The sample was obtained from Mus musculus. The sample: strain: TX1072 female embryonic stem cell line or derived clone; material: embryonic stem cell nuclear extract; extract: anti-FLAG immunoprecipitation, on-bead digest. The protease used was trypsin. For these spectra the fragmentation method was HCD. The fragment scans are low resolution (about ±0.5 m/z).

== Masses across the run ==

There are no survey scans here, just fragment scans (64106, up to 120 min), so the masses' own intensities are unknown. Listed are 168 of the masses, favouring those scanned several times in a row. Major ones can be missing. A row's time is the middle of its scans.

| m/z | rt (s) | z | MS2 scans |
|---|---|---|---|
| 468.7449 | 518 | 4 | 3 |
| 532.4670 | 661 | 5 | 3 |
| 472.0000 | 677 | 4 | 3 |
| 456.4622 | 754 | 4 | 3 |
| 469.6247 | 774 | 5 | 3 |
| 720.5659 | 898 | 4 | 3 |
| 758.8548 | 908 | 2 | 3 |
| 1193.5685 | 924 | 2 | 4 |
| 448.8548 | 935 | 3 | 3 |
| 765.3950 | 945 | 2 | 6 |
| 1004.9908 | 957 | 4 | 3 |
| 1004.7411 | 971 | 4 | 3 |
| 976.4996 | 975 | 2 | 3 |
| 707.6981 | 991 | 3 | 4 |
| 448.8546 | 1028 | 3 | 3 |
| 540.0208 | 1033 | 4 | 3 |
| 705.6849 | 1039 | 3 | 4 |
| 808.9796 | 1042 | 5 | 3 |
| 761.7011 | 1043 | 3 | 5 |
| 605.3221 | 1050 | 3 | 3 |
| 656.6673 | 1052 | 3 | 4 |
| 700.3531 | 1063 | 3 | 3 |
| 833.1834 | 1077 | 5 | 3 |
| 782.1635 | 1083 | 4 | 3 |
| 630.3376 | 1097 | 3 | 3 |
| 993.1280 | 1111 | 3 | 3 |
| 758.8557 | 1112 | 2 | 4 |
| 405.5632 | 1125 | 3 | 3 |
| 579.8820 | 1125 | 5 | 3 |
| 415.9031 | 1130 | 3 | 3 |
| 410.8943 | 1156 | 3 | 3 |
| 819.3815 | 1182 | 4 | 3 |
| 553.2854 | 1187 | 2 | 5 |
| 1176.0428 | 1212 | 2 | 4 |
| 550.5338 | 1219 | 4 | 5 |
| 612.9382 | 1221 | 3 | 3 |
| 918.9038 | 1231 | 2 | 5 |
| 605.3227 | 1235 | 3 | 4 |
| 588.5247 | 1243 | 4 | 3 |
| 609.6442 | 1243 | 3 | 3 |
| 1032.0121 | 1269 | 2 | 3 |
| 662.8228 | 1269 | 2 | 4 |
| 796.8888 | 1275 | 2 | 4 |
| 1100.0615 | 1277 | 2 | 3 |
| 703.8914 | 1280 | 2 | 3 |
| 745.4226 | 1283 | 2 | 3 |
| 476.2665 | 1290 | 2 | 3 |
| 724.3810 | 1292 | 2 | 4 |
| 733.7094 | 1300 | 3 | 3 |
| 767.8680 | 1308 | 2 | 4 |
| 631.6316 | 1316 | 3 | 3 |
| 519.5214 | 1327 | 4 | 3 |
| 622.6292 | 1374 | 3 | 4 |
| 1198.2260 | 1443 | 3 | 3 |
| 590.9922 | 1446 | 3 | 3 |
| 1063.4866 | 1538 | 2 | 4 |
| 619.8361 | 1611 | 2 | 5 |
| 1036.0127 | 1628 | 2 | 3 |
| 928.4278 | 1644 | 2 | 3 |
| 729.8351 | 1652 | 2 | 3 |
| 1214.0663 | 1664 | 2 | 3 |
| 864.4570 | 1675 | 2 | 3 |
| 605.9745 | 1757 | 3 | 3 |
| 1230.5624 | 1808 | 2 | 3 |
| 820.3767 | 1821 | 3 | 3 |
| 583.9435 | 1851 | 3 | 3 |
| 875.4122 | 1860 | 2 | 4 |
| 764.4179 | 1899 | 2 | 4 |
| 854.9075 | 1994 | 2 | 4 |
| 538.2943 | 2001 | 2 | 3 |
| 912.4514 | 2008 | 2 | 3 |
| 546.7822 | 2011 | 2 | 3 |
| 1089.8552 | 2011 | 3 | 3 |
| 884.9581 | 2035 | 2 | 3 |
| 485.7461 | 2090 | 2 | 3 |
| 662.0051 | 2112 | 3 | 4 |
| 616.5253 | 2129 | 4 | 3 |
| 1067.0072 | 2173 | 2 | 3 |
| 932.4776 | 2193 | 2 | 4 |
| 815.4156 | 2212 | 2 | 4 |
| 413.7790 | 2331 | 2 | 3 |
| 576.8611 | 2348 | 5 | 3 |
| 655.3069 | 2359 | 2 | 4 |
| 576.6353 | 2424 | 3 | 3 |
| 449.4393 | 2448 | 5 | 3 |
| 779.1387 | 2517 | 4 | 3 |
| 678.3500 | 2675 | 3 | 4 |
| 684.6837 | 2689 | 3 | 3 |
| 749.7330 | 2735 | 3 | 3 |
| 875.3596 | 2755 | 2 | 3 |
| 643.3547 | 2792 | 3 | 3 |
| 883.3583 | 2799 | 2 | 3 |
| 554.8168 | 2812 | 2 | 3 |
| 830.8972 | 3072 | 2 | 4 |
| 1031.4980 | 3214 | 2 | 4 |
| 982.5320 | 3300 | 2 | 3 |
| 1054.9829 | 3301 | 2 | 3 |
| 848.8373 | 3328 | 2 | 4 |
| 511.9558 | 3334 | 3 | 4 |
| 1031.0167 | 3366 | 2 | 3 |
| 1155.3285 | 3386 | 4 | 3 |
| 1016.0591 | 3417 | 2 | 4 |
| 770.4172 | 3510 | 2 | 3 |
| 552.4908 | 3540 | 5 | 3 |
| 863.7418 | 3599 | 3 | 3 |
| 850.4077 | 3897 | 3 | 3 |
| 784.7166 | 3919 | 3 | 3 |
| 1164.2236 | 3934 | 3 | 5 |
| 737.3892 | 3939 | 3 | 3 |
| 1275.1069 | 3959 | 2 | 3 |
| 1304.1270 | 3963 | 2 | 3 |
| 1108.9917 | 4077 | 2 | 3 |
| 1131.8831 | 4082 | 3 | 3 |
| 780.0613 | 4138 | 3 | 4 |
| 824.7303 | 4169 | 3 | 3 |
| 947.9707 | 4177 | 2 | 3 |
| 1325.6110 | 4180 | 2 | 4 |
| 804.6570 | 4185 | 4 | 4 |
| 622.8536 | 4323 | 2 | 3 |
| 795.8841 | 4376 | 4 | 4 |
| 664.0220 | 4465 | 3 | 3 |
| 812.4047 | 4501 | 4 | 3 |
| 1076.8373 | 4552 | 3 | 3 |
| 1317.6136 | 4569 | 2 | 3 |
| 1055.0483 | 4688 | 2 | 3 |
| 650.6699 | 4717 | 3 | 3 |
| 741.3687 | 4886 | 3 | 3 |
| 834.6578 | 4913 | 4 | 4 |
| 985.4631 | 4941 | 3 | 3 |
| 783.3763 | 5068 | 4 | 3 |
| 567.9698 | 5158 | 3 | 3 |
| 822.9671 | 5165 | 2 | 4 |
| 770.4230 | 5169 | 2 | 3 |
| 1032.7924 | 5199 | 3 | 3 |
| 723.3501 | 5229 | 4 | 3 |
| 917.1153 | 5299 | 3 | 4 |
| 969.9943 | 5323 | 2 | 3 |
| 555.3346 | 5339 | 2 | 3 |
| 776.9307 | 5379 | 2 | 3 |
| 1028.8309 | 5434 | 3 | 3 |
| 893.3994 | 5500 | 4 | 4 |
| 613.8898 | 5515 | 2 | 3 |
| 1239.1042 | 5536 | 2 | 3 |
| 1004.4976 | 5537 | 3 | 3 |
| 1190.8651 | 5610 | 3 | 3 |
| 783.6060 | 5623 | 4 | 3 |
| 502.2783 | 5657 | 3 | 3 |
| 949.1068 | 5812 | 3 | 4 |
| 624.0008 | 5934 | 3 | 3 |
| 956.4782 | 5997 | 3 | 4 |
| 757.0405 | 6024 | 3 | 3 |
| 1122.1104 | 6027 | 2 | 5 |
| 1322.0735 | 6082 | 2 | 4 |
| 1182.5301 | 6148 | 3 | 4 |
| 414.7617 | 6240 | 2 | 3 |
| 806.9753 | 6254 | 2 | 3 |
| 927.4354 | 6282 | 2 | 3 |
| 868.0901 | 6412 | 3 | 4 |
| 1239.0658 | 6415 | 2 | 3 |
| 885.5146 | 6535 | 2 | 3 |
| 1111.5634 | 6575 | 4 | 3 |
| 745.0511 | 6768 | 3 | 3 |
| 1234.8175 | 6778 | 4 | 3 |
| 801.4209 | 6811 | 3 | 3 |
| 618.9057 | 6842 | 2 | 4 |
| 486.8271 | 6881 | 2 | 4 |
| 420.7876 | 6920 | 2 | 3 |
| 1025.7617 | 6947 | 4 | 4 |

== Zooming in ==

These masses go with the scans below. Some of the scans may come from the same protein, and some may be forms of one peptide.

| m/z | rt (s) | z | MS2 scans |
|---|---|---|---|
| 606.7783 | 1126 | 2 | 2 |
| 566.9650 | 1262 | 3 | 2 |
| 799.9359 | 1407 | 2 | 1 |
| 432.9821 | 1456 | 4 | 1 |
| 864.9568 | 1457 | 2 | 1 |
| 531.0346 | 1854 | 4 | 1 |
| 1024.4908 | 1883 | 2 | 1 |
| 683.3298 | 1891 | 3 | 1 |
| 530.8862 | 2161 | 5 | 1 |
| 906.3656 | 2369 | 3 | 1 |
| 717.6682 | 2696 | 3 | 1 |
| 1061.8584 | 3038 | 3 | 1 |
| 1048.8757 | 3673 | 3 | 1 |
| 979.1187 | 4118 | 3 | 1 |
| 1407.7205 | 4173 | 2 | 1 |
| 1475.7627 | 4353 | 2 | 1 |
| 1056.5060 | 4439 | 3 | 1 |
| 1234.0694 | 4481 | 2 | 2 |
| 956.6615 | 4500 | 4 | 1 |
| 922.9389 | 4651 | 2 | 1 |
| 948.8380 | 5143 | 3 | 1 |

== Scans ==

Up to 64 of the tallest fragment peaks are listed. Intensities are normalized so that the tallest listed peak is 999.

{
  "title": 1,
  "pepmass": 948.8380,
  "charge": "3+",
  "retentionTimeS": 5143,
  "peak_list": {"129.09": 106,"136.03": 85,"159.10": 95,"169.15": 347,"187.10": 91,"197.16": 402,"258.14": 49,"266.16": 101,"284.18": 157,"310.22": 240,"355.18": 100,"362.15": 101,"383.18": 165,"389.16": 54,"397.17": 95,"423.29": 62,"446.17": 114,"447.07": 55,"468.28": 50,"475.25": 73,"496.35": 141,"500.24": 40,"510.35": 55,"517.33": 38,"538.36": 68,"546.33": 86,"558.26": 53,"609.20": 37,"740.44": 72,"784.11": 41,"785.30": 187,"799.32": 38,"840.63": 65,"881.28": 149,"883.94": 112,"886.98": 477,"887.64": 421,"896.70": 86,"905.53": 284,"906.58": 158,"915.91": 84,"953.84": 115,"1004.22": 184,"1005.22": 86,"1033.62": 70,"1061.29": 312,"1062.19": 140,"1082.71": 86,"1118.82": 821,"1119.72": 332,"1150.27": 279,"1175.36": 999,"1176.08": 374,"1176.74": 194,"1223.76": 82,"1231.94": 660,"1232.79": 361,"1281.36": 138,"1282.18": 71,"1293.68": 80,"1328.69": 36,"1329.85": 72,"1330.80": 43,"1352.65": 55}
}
Interpreted peaks: 362.15 (y3), 475.25 (y4), 546.33 (y5), 905.53 (y8), 1033.62 (y9), 517.33 (y9²⁺), 1293.68 (y11), 896.70 (y15²⁺), 953.84 (y16²⁺), 1004.22 (y17²⁺), 1061.29 (y18²⁺), 1118.82 (y19²⁺), 1175.36 (y20²⁺), 1231.94 (y21²⁺), 1281.36 (y22²⁺), 1329.85 (y23²⁺), 886.98 (y23³⁺), 915.91 (y24³⁺), 187.10 (b2), 284.18 (b3), 383.18 (b4), 496.35 (b5), 1150.27 (b20²⁺), 129.09 (y1-H2O), 258.14 (y2-NH3), 169.15 (b2-H2O), 266.16 (b3-H2O), 1176.74 (b21-H2O²⁺), 355.18 (a4), 468.28 (a5), 887.64 (y15-H2O²⁺ or y8-H2O), 136.03 (imm(Y)), 159.10 (imm(W))
Peptide matches:
  VSPVIIDNTNLQAWEMKPYVALSQK - high, 99%

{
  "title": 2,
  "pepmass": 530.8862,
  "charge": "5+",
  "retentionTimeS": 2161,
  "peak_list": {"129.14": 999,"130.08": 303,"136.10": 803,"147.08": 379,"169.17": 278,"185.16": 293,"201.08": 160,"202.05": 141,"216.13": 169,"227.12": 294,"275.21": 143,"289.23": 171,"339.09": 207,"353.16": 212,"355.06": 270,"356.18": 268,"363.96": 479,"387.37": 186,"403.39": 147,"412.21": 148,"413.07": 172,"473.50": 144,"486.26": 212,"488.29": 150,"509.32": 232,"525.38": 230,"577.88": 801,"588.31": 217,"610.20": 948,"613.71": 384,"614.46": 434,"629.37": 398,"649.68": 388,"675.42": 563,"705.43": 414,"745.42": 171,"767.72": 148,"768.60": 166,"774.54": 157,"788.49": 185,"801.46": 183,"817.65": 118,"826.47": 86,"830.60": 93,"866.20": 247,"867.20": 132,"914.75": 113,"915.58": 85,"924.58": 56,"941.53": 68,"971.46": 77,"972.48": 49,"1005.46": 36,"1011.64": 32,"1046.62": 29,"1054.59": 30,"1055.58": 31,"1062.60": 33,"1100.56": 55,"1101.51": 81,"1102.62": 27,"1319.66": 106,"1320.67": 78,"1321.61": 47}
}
Interpreted peaks: 147.08 (y1), 275.21 (y5²⁺), 387.37 (y7²⁺), 1319.66 (y12), 767.72 (y14²⁺), 817.65 (y15²⁺), 866.20 (y16²⁺), 577.88 (y16³⁺), 914.75 (y17²⁺), 610.20 (y17³⁺), 1011.64 (y19²⁺), 788.49 (y22³⁺), 289.23 (b3), 629.37 (b6), 363.96 (b7²⁺), 412.21 (b8²⁺), 509.32 (b10²⁺), 129.14 (y1-H2O), 971.46 (y9-NH3), 185.16 (b2-NH3), 972.48 (y9-NH3 isotope), 1320.67 (y12 isotope)
Peptide matches:
  SNSLKVPPPPVSKPSFSQHSLASMK - high, 99%

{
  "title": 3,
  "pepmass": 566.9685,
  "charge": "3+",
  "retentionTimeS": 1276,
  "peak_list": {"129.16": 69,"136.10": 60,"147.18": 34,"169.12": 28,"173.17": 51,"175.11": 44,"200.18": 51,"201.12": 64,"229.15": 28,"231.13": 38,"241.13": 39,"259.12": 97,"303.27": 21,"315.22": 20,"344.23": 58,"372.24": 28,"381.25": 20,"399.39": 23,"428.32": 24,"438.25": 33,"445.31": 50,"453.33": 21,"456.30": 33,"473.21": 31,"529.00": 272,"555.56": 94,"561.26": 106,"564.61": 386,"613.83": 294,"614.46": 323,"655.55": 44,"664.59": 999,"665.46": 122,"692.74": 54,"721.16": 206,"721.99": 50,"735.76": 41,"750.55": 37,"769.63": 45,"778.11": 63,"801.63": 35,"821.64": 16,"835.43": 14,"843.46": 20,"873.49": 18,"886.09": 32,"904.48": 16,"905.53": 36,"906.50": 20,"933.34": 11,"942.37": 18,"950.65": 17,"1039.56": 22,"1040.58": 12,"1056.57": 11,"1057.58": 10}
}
Interpreted peaks: 175.11 (y1), 445.31 (y3), 1056.57 (y9), 529.00 (y9²⁺), 564.61 (y10²⁺), 613.83 (y11²⁺), 664.59 (y12²⁺), 721.16 (y13²⁺), 778.11 (y14²⁺), 259.12 (b3), 372.24 (b4), 473.21 (b5), 428.32 (y3-NH3), 1039.56 (y9-NH3), 555.56 (y10-H2O²⁺), 241.13 (b3-H2O), 456.30 (b5-NH3), 231.13 (a3), 344.23 (a4), 1040.58 (y9-NH3 isotope)
Peptide matches:
  GSNLTVAPVVNSDNRR - high, 99%

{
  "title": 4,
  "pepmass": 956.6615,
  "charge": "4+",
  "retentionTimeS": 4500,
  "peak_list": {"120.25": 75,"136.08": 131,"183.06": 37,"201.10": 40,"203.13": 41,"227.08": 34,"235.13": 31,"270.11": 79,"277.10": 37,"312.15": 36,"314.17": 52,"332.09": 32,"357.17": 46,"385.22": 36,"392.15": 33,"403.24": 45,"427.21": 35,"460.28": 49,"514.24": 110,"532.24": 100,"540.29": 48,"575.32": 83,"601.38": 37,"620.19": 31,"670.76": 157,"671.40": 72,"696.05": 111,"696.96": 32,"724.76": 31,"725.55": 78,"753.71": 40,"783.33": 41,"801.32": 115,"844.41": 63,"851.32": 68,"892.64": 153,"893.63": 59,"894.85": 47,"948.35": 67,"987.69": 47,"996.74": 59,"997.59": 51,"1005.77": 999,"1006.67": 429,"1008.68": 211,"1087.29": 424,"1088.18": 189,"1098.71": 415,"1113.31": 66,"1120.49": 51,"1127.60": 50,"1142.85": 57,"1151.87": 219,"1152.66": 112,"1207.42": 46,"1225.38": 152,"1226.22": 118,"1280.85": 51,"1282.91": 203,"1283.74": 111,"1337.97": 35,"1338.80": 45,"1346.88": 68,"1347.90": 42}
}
Interpreted peaks: 403.24 (y3), 540.29 (y4), 696.05 (y11²⁺), 892.64 (y14²⁺), 1005.77 (y16²⁺), 670.76 (y16³⁺), 1087.29 (y17²⁺), 1151.87 (y18²⁺), 1225.38 (y19²⁺), 1282.91 (y20²⁺), 1346.88 (y21²⁺), 1008.68 (y24³⁺), 201.10 (b2), 532.24 (b5), 801.32 (b8), 385.22 (y3-H2O), 183.06 (b2-H2O), 312.15 (b3-H2O), 514.24 (b5-H2O), 120.25 (imm(F)), 136.08 (imm(Y))
Peptide matches:
  EAEDSPGDPSFQDFEYPEYDDYRAEAFLHQQK - high, 99%

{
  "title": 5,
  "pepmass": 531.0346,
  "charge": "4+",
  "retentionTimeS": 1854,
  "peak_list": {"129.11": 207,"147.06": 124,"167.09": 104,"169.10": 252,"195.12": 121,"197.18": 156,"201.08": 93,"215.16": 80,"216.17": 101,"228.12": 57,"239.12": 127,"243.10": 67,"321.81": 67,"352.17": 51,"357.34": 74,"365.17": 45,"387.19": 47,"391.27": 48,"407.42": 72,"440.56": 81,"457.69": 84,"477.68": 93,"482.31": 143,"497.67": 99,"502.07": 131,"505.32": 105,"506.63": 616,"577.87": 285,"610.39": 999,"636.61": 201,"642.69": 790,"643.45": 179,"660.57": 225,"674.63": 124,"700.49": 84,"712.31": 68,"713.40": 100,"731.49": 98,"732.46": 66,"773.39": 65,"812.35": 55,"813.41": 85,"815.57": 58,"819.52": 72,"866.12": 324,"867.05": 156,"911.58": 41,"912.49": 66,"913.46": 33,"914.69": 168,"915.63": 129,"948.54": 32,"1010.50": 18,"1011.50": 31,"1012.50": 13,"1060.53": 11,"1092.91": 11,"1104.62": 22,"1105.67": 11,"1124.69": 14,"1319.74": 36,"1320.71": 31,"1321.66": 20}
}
Against scan 2, this peptide measures about 529.29 Da lighter. The peaks in common include scan 2's y1, y12, y16²⁺, y16³⁺, y17²⁺, y17³⁺ and y19²⁺.
Interpreted peaks: 147.06 (y1), 365.17 (y3), 773.39 (y7), 1319.74 (y12), 660.57 (y12²⁺), 866.12 (y16²⁺), 577.87 (y16³⁺), 914.69 (y17²⁺), 610.39 (y17³⁺), 642.69 (y18³⁺), 1011.50 (y19²⁺), 197.18 (b2), 391.27 (b4), 674.63 (b7), 129.11 (y1-H2O), 506.63 (y14-H2O³⁺), 636.61 (y6 or y18-H2O³⁺), 1320.71 (y12 isotope)
Peptide matches:
  VPPPPVSKPSFSQHSLASMK - high, 99%

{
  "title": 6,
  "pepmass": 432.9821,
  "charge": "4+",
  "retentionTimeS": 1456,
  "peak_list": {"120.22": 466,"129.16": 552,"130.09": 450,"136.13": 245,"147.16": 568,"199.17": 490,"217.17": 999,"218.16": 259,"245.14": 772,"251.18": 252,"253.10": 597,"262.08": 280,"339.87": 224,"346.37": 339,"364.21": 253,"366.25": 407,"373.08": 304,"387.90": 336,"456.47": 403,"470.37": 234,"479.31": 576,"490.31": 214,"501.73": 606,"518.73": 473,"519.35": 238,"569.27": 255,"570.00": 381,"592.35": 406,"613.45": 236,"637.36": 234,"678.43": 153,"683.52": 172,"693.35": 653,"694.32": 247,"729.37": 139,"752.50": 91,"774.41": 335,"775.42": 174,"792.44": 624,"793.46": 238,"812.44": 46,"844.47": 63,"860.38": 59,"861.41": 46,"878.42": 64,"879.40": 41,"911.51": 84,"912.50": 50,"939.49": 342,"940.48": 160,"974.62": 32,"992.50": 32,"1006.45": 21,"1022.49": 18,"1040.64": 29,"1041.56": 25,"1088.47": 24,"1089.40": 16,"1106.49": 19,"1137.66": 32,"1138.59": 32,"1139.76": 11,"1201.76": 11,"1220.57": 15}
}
Interpreted peaks: 147.16 (y1), 490.31 (y4), 637.36 (y5), 774.41 (y6), 387.90 (y6²⁺), 911.51 (y7), 456.47 (y7²⁺), 1040.64 (y8), 1137.66 (y9), 569.27 (y9²⁺), 683.52 (y11²⁺), 501.73 (y12³⁺), 364.21 (b3), 479.31 (b4), 592.35 (b5), 129.16 (y1-H2O), 199.17 (a2), 120.22 (imm(F)), 775.42 (y6 isotope), 912.50 (y7 isotope)
Peptide matches:
  LIHDLPEHHFETLK - high, 99%

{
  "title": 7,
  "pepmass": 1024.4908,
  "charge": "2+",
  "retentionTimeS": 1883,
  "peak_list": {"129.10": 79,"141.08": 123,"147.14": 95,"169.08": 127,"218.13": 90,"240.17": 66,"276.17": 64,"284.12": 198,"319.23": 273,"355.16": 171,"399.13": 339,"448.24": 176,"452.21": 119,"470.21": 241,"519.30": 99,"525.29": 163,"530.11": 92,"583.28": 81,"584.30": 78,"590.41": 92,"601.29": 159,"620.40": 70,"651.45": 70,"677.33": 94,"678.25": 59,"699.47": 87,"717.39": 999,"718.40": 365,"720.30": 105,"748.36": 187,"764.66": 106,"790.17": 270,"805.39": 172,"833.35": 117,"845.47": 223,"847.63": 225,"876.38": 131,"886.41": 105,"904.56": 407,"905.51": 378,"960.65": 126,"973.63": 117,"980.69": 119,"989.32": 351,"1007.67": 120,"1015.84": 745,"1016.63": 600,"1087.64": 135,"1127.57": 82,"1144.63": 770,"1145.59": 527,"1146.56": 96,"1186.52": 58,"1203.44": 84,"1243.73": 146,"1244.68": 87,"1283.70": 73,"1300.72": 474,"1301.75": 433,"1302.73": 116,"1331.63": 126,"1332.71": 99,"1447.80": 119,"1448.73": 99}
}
Interpreted peaks: 147.14 (y1), 218.13 (y2), 319.23 (y3), 448.24 (y4), 519.30 (y5), 620.40 (y6), 717.39 (y7), 845.47 (y8), 973.63 (y9), 1087.64 (y10), 1144.63 (y11), 1243.73 (y12), 1300.72 (y13), 1447.80 (y14), 790.17 (y15²⁺), 847.63 (y16²⁺), 989.32 (y19²⁺), 169.08 (b2), 240.17 (b3), 355.16 (b4), 470.21 (b5), 601.29 (b6), 748.36 (b7), 805.39 (b8), 904.56 (b9), 1203.44 (b12), 1331.63 (b13), 129.10 (y1-H2O), 699.47 (y7-H2O), 1127.57 (y11-NH3), 1283.70 (y13-NH3), 452.21 (b5-H2O), 583.28 (b6-H2O), 886.41 (b9-H2O), 1186.52 (b12-NH3), 141.08 (a2), 720.30 (a7), 876.38 (a9), 1015.84 (precursor-H2O²⁺), 718.40 (y7 isotope), 1145.59 (y11 isotope), 1244.68 (y12 isotope), 1301.75 (y13 isotope), 1332.71 (b13 isotope), 1448.73 (y14 isotope)
Peptide matches:
  APADDMFGVGNQKPTAETAK - high, 99%

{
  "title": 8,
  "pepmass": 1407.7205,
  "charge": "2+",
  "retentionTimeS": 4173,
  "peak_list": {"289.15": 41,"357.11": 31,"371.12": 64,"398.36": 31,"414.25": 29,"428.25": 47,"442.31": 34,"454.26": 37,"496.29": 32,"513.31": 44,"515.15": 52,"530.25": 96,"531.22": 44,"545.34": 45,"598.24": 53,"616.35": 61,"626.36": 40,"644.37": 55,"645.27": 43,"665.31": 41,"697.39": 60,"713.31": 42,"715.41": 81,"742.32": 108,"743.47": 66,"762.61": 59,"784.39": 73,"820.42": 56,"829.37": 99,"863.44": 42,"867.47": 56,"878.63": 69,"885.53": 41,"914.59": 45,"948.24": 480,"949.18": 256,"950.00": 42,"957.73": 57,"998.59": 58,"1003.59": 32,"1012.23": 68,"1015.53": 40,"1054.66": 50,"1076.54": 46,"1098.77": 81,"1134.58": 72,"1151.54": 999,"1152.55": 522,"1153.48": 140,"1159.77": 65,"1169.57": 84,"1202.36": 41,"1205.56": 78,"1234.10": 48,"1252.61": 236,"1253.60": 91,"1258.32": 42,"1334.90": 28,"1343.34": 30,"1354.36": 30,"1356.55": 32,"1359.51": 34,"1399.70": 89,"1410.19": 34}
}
Interpreted peaks: 289.15 (y2), 530.25 (y4), 645.27 (y5), 742.32 (y6), 829.37 (y7), 1151.54 (y10), 1252.61 (y11), 1399.70 (y12), 531.22 (b6), 644.37 (b7), 715.41 (b8), 1205.56 (b13), 1134.58 (y10-NH3), 626.36 (b7-H2O), 697.39 (b8-H2O), 784.39 (b9-H2O), 885.53 (b10-H2O), 616.35 (a7), 743.47 (y6 isotope), 1152.55 (y10 isotope), 1253.60 (y11 isotope)
Peptide matches:
  VAATSTLASTSQSPLFTPPQSPDQINR - high, 99%

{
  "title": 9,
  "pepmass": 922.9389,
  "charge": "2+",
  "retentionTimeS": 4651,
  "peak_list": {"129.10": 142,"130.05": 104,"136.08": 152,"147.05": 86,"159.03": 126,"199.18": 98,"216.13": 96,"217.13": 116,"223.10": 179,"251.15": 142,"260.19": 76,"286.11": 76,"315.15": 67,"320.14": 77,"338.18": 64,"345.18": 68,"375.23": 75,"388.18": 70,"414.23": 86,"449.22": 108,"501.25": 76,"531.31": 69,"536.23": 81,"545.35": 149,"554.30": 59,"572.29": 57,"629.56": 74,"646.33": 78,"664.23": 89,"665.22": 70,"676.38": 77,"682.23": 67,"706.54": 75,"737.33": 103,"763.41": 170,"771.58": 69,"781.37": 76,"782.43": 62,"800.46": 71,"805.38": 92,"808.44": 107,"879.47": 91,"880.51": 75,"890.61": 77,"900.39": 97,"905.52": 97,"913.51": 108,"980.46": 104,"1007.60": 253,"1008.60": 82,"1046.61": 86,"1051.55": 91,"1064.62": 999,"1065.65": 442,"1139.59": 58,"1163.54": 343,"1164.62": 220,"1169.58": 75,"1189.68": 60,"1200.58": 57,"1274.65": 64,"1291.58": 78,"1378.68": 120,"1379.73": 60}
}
Interpreted peaks: 147.05 (y1), 260.19 (y2), 375.23 (y3), 545.35 (y5), 676.38 (y6), 763.41 (y7), 1007.60 (y9), 1064.62 (y10), 1163.54 (y11), 1291.58 (y12), 646.33 (y12²⁺), 1378.68 (y13), 879.47 (y16²⁺), 251.15 (b2), 338.18 (b3), 554.30 (b5), 682.23 (b6), 781.37 (b7), 1169.58 (b11), 129.10 (y1-H2O), 1046.61 (y10-H2O), 1274.65 (y12-NH3), 320.14 (b3-H2O), 449.22 (b4-H2O), 536.23 (b5-H2O), 664.23 (b6-H2O), 223.10 (a2), 136.08 (imm(Y)), 1008.60 (y9 isotope), 1065.65 (y10 isotope), 1164.62 (y11 isotope), 1379.73 (y13 isotope)
Peptide matches:
  SYSESQVGPFSMGLDLK - high, 99%

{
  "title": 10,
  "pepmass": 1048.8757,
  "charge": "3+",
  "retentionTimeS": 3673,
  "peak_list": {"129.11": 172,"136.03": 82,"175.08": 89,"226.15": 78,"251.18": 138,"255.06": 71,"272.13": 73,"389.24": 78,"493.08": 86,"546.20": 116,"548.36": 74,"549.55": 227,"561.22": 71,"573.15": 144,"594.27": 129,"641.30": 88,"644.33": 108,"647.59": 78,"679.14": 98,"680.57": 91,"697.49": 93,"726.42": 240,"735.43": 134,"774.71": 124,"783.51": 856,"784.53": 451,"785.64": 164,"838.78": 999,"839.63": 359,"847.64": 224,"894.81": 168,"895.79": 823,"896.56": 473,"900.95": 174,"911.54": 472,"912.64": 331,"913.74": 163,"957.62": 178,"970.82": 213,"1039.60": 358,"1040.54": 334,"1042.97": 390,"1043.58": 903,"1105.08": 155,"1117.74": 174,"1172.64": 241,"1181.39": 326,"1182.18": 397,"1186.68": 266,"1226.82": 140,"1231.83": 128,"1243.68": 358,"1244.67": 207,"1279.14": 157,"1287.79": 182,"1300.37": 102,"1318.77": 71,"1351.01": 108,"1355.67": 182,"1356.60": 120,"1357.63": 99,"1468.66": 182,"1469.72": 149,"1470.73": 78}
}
Interpreted peaks: 175.08 (y1), 272.13 (y2), 783.51 (y7), 911.54 (y8), 1039.60 (y9), 1186.68 (y10), 1287.79 (y11), 644.33 (y11²⁺), 838.78 (y15²⁺), 1243.68 (y22²⁺), 1300.37 (y23²⁺), 1351.01 (y24²⁺), 900.95 (y24³⁺), 546.20 (b5), 679.14 (b12²⁺), 735.43 (b13²⁺), 1117.74 (b20²⁺), 1181.39 (b21²⁺), 255.06 (y2-NH3), 641.30 (b6-H2O), 1172.64 (b21-H2O²⁺), 894.81 (y16²⁺ or y24-H2O³⁺), 1042.97 (precursor-H2O³⁺), 136.03 (imm(Y)), 784.53 (y7 isotope), 912.64 (y8 isotope)
Peptide matches:
  SNNETLPDRQ[+0.9840]AELPGAYTFKQPLSLTPR - low, 60%
  SNNETLPDRQAELPGAYTFKQPLSLTPR at M+1 - very low, 15%

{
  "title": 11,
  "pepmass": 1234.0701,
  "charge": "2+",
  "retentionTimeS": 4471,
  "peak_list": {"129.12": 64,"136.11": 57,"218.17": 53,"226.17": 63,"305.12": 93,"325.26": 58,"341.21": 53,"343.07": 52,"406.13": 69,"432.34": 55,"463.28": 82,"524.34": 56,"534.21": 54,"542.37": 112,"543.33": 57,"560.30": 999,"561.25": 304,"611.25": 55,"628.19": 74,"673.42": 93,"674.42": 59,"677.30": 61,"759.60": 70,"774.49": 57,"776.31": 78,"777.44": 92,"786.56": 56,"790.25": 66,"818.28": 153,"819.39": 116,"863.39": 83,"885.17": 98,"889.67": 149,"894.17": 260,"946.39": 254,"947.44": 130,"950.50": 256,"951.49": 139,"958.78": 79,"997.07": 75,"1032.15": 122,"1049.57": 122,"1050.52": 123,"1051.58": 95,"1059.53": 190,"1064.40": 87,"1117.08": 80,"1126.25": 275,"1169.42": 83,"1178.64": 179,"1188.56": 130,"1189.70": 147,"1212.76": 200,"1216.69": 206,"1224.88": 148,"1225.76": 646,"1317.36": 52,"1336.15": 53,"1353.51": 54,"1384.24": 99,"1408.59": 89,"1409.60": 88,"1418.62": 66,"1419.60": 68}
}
Interpreted peaks: 218.17 (y2), 305.12 (y3), 406.13 (y4), 463.28 (y5), 560.30 (y6), 673.42 (y7), 776.31 (y8), 863.39 (y9), 950.50 (y10), 1049.57 (y11), 1178.64 (y12), 1408.59 (y14), 894.17 (y17²⁺), 958.78 (y18²⁺), 1032.15 (y19²⁺), 1126.25 (y21²⁺), 818.28 (b7), 946.39 (b8), 1059.53 (b9), 1188.56 (b10), 1418.62 (b12), 129.12 (y1-H2O), 542.37 (y6-H2O), 885.17 (y17-H2O²⁺), 534.21 (b5-H2O), 524.34 (a5), 790.25 (a7), 561.25 (y6 isotope), 947.44 (b8 isotope), 951.49 (y10 isotope), 1409.60 (y14 isotope), 1419.60 (b12 isotope)
Peptide matches:
  SESTFEHQLETEVSSCLPGTSAK - high, 99%

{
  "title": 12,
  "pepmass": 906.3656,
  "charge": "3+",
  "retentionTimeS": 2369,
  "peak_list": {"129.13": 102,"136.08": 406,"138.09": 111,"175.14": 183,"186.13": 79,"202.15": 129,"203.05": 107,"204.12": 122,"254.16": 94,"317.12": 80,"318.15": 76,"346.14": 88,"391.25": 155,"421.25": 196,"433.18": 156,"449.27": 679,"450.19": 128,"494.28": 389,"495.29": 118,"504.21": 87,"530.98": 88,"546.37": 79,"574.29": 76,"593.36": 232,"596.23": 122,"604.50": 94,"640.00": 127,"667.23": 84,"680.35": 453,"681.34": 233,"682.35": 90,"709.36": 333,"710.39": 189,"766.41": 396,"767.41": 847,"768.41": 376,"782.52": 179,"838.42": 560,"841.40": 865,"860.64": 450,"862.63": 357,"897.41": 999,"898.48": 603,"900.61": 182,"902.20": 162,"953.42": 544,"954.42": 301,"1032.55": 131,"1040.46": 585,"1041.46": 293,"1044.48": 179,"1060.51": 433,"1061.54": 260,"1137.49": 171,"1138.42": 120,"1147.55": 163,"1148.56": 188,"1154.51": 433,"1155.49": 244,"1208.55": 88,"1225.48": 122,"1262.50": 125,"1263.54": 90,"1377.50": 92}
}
Interpreted peaks: 175.14 (y1), 391.25 (y3), 494.28 (y4), 593.36 (y5), 680.35 (y6), 767.41 (y7), 838.42 (y8), 953.42 (y9), 1040.46 (y10), 1154.51 (y11), 1225.48 (y12), 449.27 (b3), 546.37 (b4), 709.36 (b5), 766.41 (b6), 897.41 (b7), 1060.51 (b8), 530.98 (b8²⁺), 1147.55 (b9), 574.29 (b9²⁺), 1262.50 (b10), 1377.50 (b11), 782.52 (b13²⁺), 1137.49 (y11-NH3), 1208.55 (y12-NH3), 604.50 (y12-H2O²⁺), 129.13 (a1), 421.25 (a3), 1032.55 (a8), 900.61 (precursor-H2O³⁺), 136.08 (imm(Y)), 450.19 (b3 isotope), 495.29 (y4 isotope), 681.34 (y6 isotope), 710.39 (b5 isotope), 768.41 (y7 isotope), 898.48 (b7 isotope), 954.42 (y9 isotope), 1041.46 (y10 isotope), 1061.54 (b8 isotope), 1138.42 (y11-NH3 isotope), 1155.49 (y11 isotope), 1263.54 (b10 isotope)
Peptide matches:
  RYEPYGMYSDDDANSDASSVCSER - high, 99%

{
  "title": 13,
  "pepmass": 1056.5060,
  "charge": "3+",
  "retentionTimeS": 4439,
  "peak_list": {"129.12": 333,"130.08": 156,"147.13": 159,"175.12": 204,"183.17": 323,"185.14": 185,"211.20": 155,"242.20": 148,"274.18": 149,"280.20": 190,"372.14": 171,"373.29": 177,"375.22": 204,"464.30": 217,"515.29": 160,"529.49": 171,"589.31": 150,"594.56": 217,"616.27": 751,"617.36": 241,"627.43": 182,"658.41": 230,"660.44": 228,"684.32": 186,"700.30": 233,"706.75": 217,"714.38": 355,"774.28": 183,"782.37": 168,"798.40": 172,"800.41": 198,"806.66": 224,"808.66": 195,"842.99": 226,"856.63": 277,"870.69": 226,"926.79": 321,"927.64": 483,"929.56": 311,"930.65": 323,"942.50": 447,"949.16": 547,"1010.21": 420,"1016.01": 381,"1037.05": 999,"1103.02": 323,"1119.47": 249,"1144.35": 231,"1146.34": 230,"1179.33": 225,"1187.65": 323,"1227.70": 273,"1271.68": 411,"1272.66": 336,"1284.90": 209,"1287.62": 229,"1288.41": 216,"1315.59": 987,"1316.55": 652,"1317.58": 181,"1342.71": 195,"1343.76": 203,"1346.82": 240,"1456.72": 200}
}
Interpreted peaks: 147.13 (y1), 464.30 (y4), 627.43 (y5), 714.38 (y6), 942.50 (y8), 1271.68 (y11), 1342.71 (y12), 1456.72 (y13), 926.79 (y17²⁺), 515.29 (b4), 616.27 (b5), 800.41 (b7), 929.56 (b8), 1187.65 (b10), 594.56 (b10²⁺), 1315.59 (b11), 658.41 (b11²⁺), 856.63 (b15²⁺), 949.16 (b17²⁺), 1227.70 (b22²⁺), 782.37 (b7-H2O), 1343.76 (b24-H2O²⁺), 1287.62 (a11), 129.12 (a1 or y1-H2O), 617.36 (b5 isotope), 1272.66 (y11 isotope), 1316.55 (b11 isotope)
Peptide matches:
  REQTTPSEEEQPISVNACLIDISYSETK - high, 99%

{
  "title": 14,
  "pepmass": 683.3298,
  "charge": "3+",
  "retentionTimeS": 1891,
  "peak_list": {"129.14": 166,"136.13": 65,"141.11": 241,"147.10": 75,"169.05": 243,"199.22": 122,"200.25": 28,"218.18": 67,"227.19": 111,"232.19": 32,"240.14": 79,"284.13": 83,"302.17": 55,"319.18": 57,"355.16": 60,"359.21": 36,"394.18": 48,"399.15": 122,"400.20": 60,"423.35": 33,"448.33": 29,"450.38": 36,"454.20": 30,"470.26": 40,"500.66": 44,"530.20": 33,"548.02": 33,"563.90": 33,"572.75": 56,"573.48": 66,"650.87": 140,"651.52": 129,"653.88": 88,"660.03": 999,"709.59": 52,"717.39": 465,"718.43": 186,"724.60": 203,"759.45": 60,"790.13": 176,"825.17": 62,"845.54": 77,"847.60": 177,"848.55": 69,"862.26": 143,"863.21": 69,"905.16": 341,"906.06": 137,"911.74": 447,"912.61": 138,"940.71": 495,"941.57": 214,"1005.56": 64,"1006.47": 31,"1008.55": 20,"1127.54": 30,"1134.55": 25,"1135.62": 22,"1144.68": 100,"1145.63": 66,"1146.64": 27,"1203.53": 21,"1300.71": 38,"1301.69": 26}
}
The same neutral mass as scan 7, at another charge and at about the same time. Recurring here: scan 7's y3, y4, y7, y8, y11, y13, y15²⁺ and y16²⁺.
Interpreted peaks: 147.10 (y1), 218.18 (y2), 319.18 (y3), 448.33 (y4), 717.39 (y7), 359.21 (y7²⁺), 845.54 (y8), 423.35 (y8²⁺), 1144.68 (y11), 572.75 (y11²⁺), 1300.71 (y13), 650.87 (y13²⁺), 724.60 (y14²⁺), 790.13 (y15²⁺), 847.60 (y16²⁺), 905.16 (y17²⁺), 940.71 (y18²⁺), 660.03 (y19³⁺), 169.05 (b2), 240.14 (b3), 355.16 (b4), 470.26 (b5), 1203.53 (b12), 129.14 (y1-H2O), 302.17 (y3-NH3), 1127.54 (y11-NH3), 653.88 (y19-H2O³⁺), 141.11 (a2), 718.43 (y7 isotope), 1145.63 (y11 isotope), 1301.69 (y13 isotope)
Peptide matches:
  APADDMFGVGNQKPTAETAK - high, 99%

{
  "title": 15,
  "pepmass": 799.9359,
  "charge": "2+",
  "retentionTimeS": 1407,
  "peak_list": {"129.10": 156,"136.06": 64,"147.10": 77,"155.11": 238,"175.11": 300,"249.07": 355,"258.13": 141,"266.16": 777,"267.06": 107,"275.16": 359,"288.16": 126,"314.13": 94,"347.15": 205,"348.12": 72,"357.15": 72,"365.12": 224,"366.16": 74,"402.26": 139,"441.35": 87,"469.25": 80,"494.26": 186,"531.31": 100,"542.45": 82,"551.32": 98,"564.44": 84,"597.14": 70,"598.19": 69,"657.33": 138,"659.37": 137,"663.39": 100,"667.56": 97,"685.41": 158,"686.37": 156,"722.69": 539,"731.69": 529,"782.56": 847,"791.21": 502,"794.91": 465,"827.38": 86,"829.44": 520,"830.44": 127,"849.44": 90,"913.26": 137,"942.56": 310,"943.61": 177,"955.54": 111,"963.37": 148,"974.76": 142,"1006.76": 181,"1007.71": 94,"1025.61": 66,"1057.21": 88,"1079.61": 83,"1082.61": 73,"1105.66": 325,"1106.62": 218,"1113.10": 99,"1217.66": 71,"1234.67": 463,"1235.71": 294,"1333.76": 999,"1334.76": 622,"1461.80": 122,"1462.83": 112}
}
Interpreted peaks: 175.11 (y1), 288.16 (y2), 402.26 (y3), 531.31 (y4), 659.37 (y5), 829.44 (y7), 942.56 (y8), 1105.66 (y9), 1234.67 (y10), 1333.76 (y11), 667.56 (y11²⁺), 1461.80 (y12), 731.69 (y12²⁺), 266.16 (b2), 365.12 (b3), 494.26 (b4), 657.33 (b5), 827.38 (b7), 1217.66 (y10-NH3), 249.07 (b2-NH3), 347.15 (b3-H2O), 791.21 (precursor-H2O²⁺), 136.06 (imm(Y)), 366.16 (b3 isotope), 830.44 (y7 isotope), 943.61 (y8 isotope), 1106.62 (y9 isotope), 1235.71 (y10 isotope), 1334.76 (y11 isotope), 1462.83 (y12 isotope)
Peptide matches:
  HQVEYLGLKENIR - high, 99%

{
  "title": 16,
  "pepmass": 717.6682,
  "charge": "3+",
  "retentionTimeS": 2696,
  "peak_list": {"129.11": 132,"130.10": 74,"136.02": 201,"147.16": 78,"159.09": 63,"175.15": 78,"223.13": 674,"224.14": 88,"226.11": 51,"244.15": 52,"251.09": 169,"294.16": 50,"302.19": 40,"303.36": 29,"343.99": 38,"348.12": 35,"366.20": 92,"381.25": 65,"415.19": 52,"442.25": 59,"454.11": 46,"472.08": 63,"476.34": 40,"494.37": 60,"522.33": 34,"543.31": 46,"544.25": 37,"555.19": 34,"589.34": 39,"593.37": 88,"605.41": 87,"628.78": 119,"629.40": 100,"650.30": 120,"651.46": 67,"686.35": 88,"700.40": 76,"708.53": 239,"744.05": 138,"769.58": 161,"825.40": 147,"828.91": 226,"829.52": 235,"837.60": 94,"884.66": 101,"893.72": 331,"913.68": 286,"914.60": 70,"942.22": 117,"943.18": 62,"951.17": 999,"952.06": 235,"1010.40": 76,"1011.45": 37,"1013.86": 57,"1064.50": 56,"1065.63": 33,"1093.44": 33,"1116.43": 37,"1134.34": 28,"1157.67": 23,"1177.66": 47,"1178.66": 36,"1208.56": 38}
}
Interpreted peaks: 147.16 (y1), 294.16 (y2), 381.25 (y3), 494.37 (y4), 628.78 (y10²⁺), 686.35 (y11²⁺), 744.05 (y12²⁺), 828.91 (y14²⁺), 893.72 (y15²⁺), 951.17 (y16²⁺), 251.09 (b2), 366.20 (b3), 829.52 (b14²⁺), 129.11 (y1-H2O), 476.34 (y4-H2O), 605.41 (y5-NH3), 884.66 (y15-H2O²⁺), 942.22 (y16-H2O²⁺), 348.12 (b3-H2O), 223.13 (a2), 136.02 (imm(Y))
Peptide matches:
  SYDEGLDDYREDAKLSFK - high, 99%

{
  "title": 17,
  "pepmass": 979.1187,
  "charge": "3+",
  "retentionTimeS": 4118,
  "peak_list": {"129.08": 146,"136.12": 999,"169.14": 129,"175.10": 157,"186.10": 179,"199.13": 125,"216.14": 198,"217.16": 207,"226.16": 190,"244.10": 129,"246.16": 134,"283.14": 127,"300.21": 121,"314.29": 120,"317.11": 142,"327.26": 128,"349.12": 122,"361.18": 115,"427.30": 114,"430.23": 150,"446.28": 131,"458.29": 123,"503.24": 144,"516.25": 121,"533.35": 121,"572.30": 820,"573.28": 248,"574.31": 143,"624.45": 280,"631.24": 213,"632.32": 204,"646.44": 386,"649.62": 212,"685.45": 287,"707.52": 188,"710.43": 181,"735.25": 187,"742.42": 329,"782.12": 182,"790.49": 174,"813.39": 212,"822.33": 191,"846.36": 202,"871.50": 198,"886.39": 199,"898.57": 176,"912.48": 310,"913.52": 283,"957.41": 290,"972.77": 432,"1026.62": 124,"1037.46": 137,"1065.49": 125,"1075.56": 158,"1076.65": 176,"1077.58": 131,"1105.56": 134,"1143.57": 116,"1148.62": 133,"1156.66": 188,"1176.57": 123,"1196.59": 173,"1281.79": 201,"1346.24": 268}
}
Interpreted peaks: 175.10 (y1), 246.16 (y2), 361.18 (y3), 572.30 (y5), 685.45 (y6), 871.50 (y7), 1075.56 (y9), 1176.57 (y10), 646.44 (y11²⁺), 516.25 (b4), 742.42 (b6), 912.48 (b8), 1026.62 (b9), 822.33 (b15²⁺), 957.41 (y8-NH3), 813.39 (b7 or b15-H2O²⁺), 972.77 (precursor-H2O³⁺), 136.12 (imm(Y)), 573.28 (y5 isotope)
Peptide matches:
  HQSYILAVNDQETGSDTTCWLPNDAR at M+1 - high, 99%

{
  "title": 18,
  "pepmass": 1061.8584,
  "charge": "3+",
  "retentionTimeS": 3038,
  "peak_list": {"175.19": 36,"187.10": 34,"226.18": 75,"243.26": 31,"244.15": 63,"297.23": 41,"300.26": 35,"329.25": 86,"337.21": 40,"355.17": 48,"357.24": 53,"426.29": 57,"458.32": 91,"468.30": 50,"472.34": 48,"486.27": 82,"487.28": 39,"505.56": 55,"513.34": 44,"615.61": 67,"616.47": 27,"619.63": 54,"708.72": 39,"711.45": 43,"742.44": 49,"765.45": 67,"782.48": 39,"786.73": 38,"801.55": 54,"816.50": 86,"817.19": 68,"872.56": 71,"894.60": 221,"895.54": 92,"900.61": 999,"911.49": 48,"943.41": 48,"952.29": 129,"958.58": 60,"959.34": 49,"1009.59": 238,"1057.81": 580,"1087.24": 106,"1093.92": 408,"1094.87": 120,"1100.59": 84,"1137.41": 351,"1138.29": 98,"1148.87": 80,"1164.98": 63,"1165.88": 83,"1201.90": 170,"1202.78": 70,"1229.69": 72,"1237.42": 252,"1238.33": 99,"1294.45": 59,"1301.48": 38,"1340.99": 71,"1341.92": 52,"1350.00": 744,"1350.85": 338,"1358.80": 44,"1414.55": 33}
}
Interpreted peaks: 175.19 (y1), 472.34 (y4), 1009.59 (y9), 952.29 (y18²⁺), 1093.92 (y21²⁺), 1137.41 (y22²⁺), 1201.90 (y23²⁺), 1237.42 (y24²⁺), 1301.48 (y25²⁺), 1350.00 (y26²⁺), 900.61 (y26³⁺), 187.10 (b2), 244.15 (b3), 486.27 (b5), 782.48 (b8), 911.49 (b9), 226.18 (b3-H2O), 468.30 (b5-H2O), 329.25 (a4), 458.32 (a5), 816.50 (y15²⁺ or b17-H2O²⁺)
Peptide matches:
  GEGLEPQAESPSVLGTPISTHSPPSQQPEAR - high, 99%

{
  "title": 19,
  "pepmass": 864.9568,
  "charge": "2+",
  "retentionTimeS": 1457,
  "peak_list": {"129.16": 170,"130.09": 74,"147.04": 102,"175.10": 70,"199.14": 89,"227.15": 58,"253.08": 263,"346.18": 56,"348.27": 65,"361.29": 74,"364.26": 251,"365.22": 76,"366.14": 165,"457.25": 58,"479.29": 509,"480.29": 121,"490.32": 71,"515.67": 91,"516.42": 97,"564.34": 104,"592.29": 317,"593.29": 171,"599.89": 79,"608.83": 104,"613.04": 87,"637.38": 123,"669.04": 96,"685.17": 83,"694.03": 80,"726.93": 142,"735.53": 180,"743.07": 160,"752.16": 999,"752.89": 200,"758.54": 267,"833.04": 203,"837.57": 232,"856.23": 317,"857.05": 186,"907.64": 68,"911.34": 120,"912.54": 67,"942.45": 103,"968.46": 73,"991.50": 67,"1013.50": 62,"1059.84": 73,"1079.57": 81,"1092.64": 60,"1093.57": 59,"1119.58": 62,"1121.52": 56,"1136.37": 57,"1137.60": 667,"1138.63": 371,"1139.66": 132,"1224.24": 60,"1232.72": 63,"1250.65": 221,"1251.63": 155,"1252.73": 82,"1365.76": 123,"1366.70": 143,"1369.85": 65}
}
The same neutral mass as scan 6, at another charge and at about the same time. The peaks in common include scan 6's b3, b4, b5, y1, y4, y5 and y9.
Interpreted peaks: 147.04 (y1), 361.29 (y3), 490.32 (y4), 637.38 (y5), 1137.60 (y9), 1250.65 (y10), 1365.76 (y11), 752.16 (y12²⁺), 227.15 (b2), 364.26 (b3), 479.29 (b4), 592.29 (b5), 1092.64 (b9), 735.53 (b12²⁺), 129.16 (y1-H2O), 1119.58 (y9-H2O), 1232.72 (y10-H2O), 743.07 (y12-H2O²⁺), 346.18 (b3-H2O), 199.14 (a2), 564.34 (a5), 856.23 (precursor-H2O²⁺), 365.22 (b3 isotope), 480.29 (b4 isotope), 1138.63 (y9 isotope), 1251.63 (y10 isotope)
Peptide matches:
  LIHDLPEHHFETLK - high, 99%

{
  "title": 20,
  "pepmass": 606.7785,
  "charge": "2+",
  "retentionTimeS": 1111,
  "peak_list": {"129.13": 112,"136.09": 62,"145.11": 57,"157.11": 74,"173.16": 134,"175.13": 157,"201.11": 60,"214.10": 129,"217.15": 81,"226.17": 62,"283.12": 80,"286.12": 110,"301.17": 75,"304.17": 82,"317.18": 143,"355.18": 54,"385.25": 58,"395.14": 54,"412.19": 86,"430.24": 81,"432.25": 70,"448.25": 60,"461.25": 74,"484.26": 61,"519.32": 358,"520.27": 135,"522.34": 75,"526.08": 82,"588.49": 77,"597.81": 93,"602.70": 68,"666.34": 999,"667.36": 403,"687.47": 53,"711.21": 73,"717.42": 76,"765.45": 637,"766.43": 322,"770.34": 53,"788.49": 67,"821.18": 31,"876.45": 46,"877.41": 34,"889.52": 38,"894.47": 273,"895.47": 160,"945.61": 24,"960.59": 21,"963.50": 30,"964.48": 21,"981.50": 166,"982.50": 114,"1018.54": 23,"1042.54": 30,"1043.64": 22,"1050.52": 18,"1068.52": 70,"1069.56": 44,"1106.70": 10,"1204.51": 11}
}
Interpreted peaks: 175.13 (y1), 317.18 (y3), 432.25 (y4), 519.32 (y5), 666.34 (y6), 765.45 (y7), 894.47 (y8), 981.50 (y9), 1068.52 (y10), 145.11 (b2), 448.25 (b5), 157.11 (y1-H2O), 876.45 (y8-H2O), 963.50 (y9-H2O), 1050.52 (y10-H2O), 214.10 (b3-H2O), 301.17 (b4-H2O), 430.24 (b5-H2O), 597.81 (precursor-H2O²⁺), 520.27 (y5 isotope), 667.36 (y6 isotope), 766.43 (y7 isotope), 895.47 (y8 isotope), 982.50 (y9 isotope), 1069.56 (y10 isotope)
Peptide matches:
  GSSSEVFSDAAR - high, 99%

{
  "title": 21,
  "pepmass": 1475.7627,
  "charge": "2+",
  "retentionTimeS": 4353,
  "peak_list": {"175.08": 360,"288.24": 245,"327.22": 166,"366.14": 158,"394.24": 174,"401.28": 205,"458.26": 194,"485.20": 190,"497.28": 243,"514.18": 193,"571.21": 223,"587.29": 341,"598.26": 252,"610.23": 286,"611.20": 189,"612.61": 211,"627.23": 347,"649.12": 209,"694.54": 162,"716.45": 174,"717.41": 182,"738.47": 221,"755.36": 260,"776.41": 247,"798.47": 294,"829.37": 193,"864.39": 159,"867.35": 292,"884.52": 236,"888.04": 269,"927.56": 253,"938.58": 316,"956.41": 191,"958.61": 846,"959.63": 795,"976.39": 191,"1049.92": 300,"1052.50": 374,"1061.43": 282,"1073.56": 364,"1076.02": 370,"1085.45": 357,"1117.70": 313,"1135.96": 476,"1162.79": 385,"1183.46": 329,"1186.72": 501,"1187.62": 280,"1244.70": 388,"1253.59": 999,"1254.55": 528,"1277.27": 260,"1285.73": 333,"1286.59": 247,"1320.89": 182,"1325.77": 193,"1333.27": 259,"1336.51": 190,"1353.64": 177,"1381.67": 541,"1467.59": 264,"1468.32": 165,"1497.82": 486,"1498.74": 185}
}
Interpreted peaks: 175.08 (y1), 288.24 (y2), 401.28 (y3), 587.29 (y5), 716.45 (y6), 958.61 (y8), 1073.56 (y9), 1186.72 (y10), 1285.73 (y11), 1497.82 (y13), 1162.79 (y20²⁺), 514.18 (b5), 627.23 (b6), 755.36 (b7), 884.52 (b8), 497.28 (b5-NH3), 610.23 (b6-NH3), 738.47 (b7-NH3), 867.35 (b8-NH3), 1187.62 (y10 isotope), 1286.59 (y11 isotope), 1498.74 (y13 isotope)
Peptide matches:
  NGDINLQEAEIQQPDVLDNKESVILR - high, 99%

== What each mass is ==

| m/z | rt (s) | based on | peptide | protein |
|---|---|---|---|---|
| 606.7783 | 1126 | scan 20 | GSSSEVFSDAAR | Arhgap21 |
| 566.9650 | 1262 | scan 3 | GSNLTVAPVVNSDNRR | Arhgap21 |
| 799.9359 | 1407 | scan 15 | HQVEYLGLKENIR | Myo1e |
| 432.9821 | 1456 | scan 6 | LIHDLPEHHFETLK | Arhgap21 |
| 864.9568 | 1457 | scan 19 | LIHDLPEHHFETLK | Arhgap21 |
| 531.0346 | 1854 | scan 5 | VPPPPVSKPSFSQHSLASMK | Arhgap21 |
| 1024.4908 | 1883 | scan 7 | APADDMFGVGNQKPTAETAK | Arhgap21 |
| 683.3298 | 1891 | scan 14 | APADDMFGVGNQKPTAETAK | Arhgap21 |
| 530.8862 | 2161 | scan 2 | SNSLKVPPPPVSKPSFSQHSLASMK | Arhgap21 |
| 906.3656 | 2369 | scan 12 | RYEPYGMYSDDDANSDASSVCSER | Clasp1 |
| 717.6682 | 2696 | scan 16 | SYDEGLDDYREDAKLSFK | Arhgap21 |
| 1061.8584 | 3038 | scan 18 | GEGLEPQAESPSVLGTPISTHSPPSQQPEAR | Arhgap21 |
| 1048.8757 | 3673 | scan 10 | SNNETLPDRQ[+0.9840]AELPGAYTFKQPLSLTPR (uncertain) | N4bp2, if the peptide is right |
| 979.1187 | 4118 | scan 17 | HQSYILAVNDQETGSDTTCWLPNDAR at M+1 | Arhgap21 |
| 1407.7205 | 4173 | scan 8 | VAATSTLASTSQSPLFTPPQSPDQINR | Arhgap21 |
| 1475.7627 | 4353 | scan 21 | NGDINLQEAEIQQPDVLDNKESVILR | Arhgap21 |
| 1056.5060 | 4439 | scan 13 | REQTTPSEEEQPISVNACLIDISYSETK | Arhgap21 |
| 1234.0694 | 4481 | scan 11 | SESTFEHQLETEVSSCLPGTSAK | Arhgap21 |
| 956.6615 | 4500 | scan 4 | EAEDSPGDPSFQDFEYPEYDDYRAEAFLHQQK | N4bp2 |
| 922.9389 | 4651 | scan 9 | SYSESQVGPFSMGLDLK | N4bp2 |
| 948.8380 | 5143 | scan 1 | VSPVIIDNTNLQAWEMKPYVALSQK | N4bp2 |

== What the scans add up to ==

- Scans 1, 4 and 9: 3 peptides of NEDD4-binding protein 2-like 2 (N4bp2, F8VQG7). These scans cover residues 431-455, 1054-1070 and 1509-1540 of its 1678 residues. Scan 10 may belong here too.
- Scans 2, 3, 5, 6, 7, 8, 11, 13, 14, 16, 17, 18, 19, 20 and 21: 13 peptides of Rho GTPase-activating protein 21 (Arhgap21, Q6DFV3). These scans cover residues 550-565, 617-641, 663-685, 707-732, 747-772, 875-892, 917-928, 971-998, 1256-1269, 1762-1781 and 1855-1912 of its 1945 residues.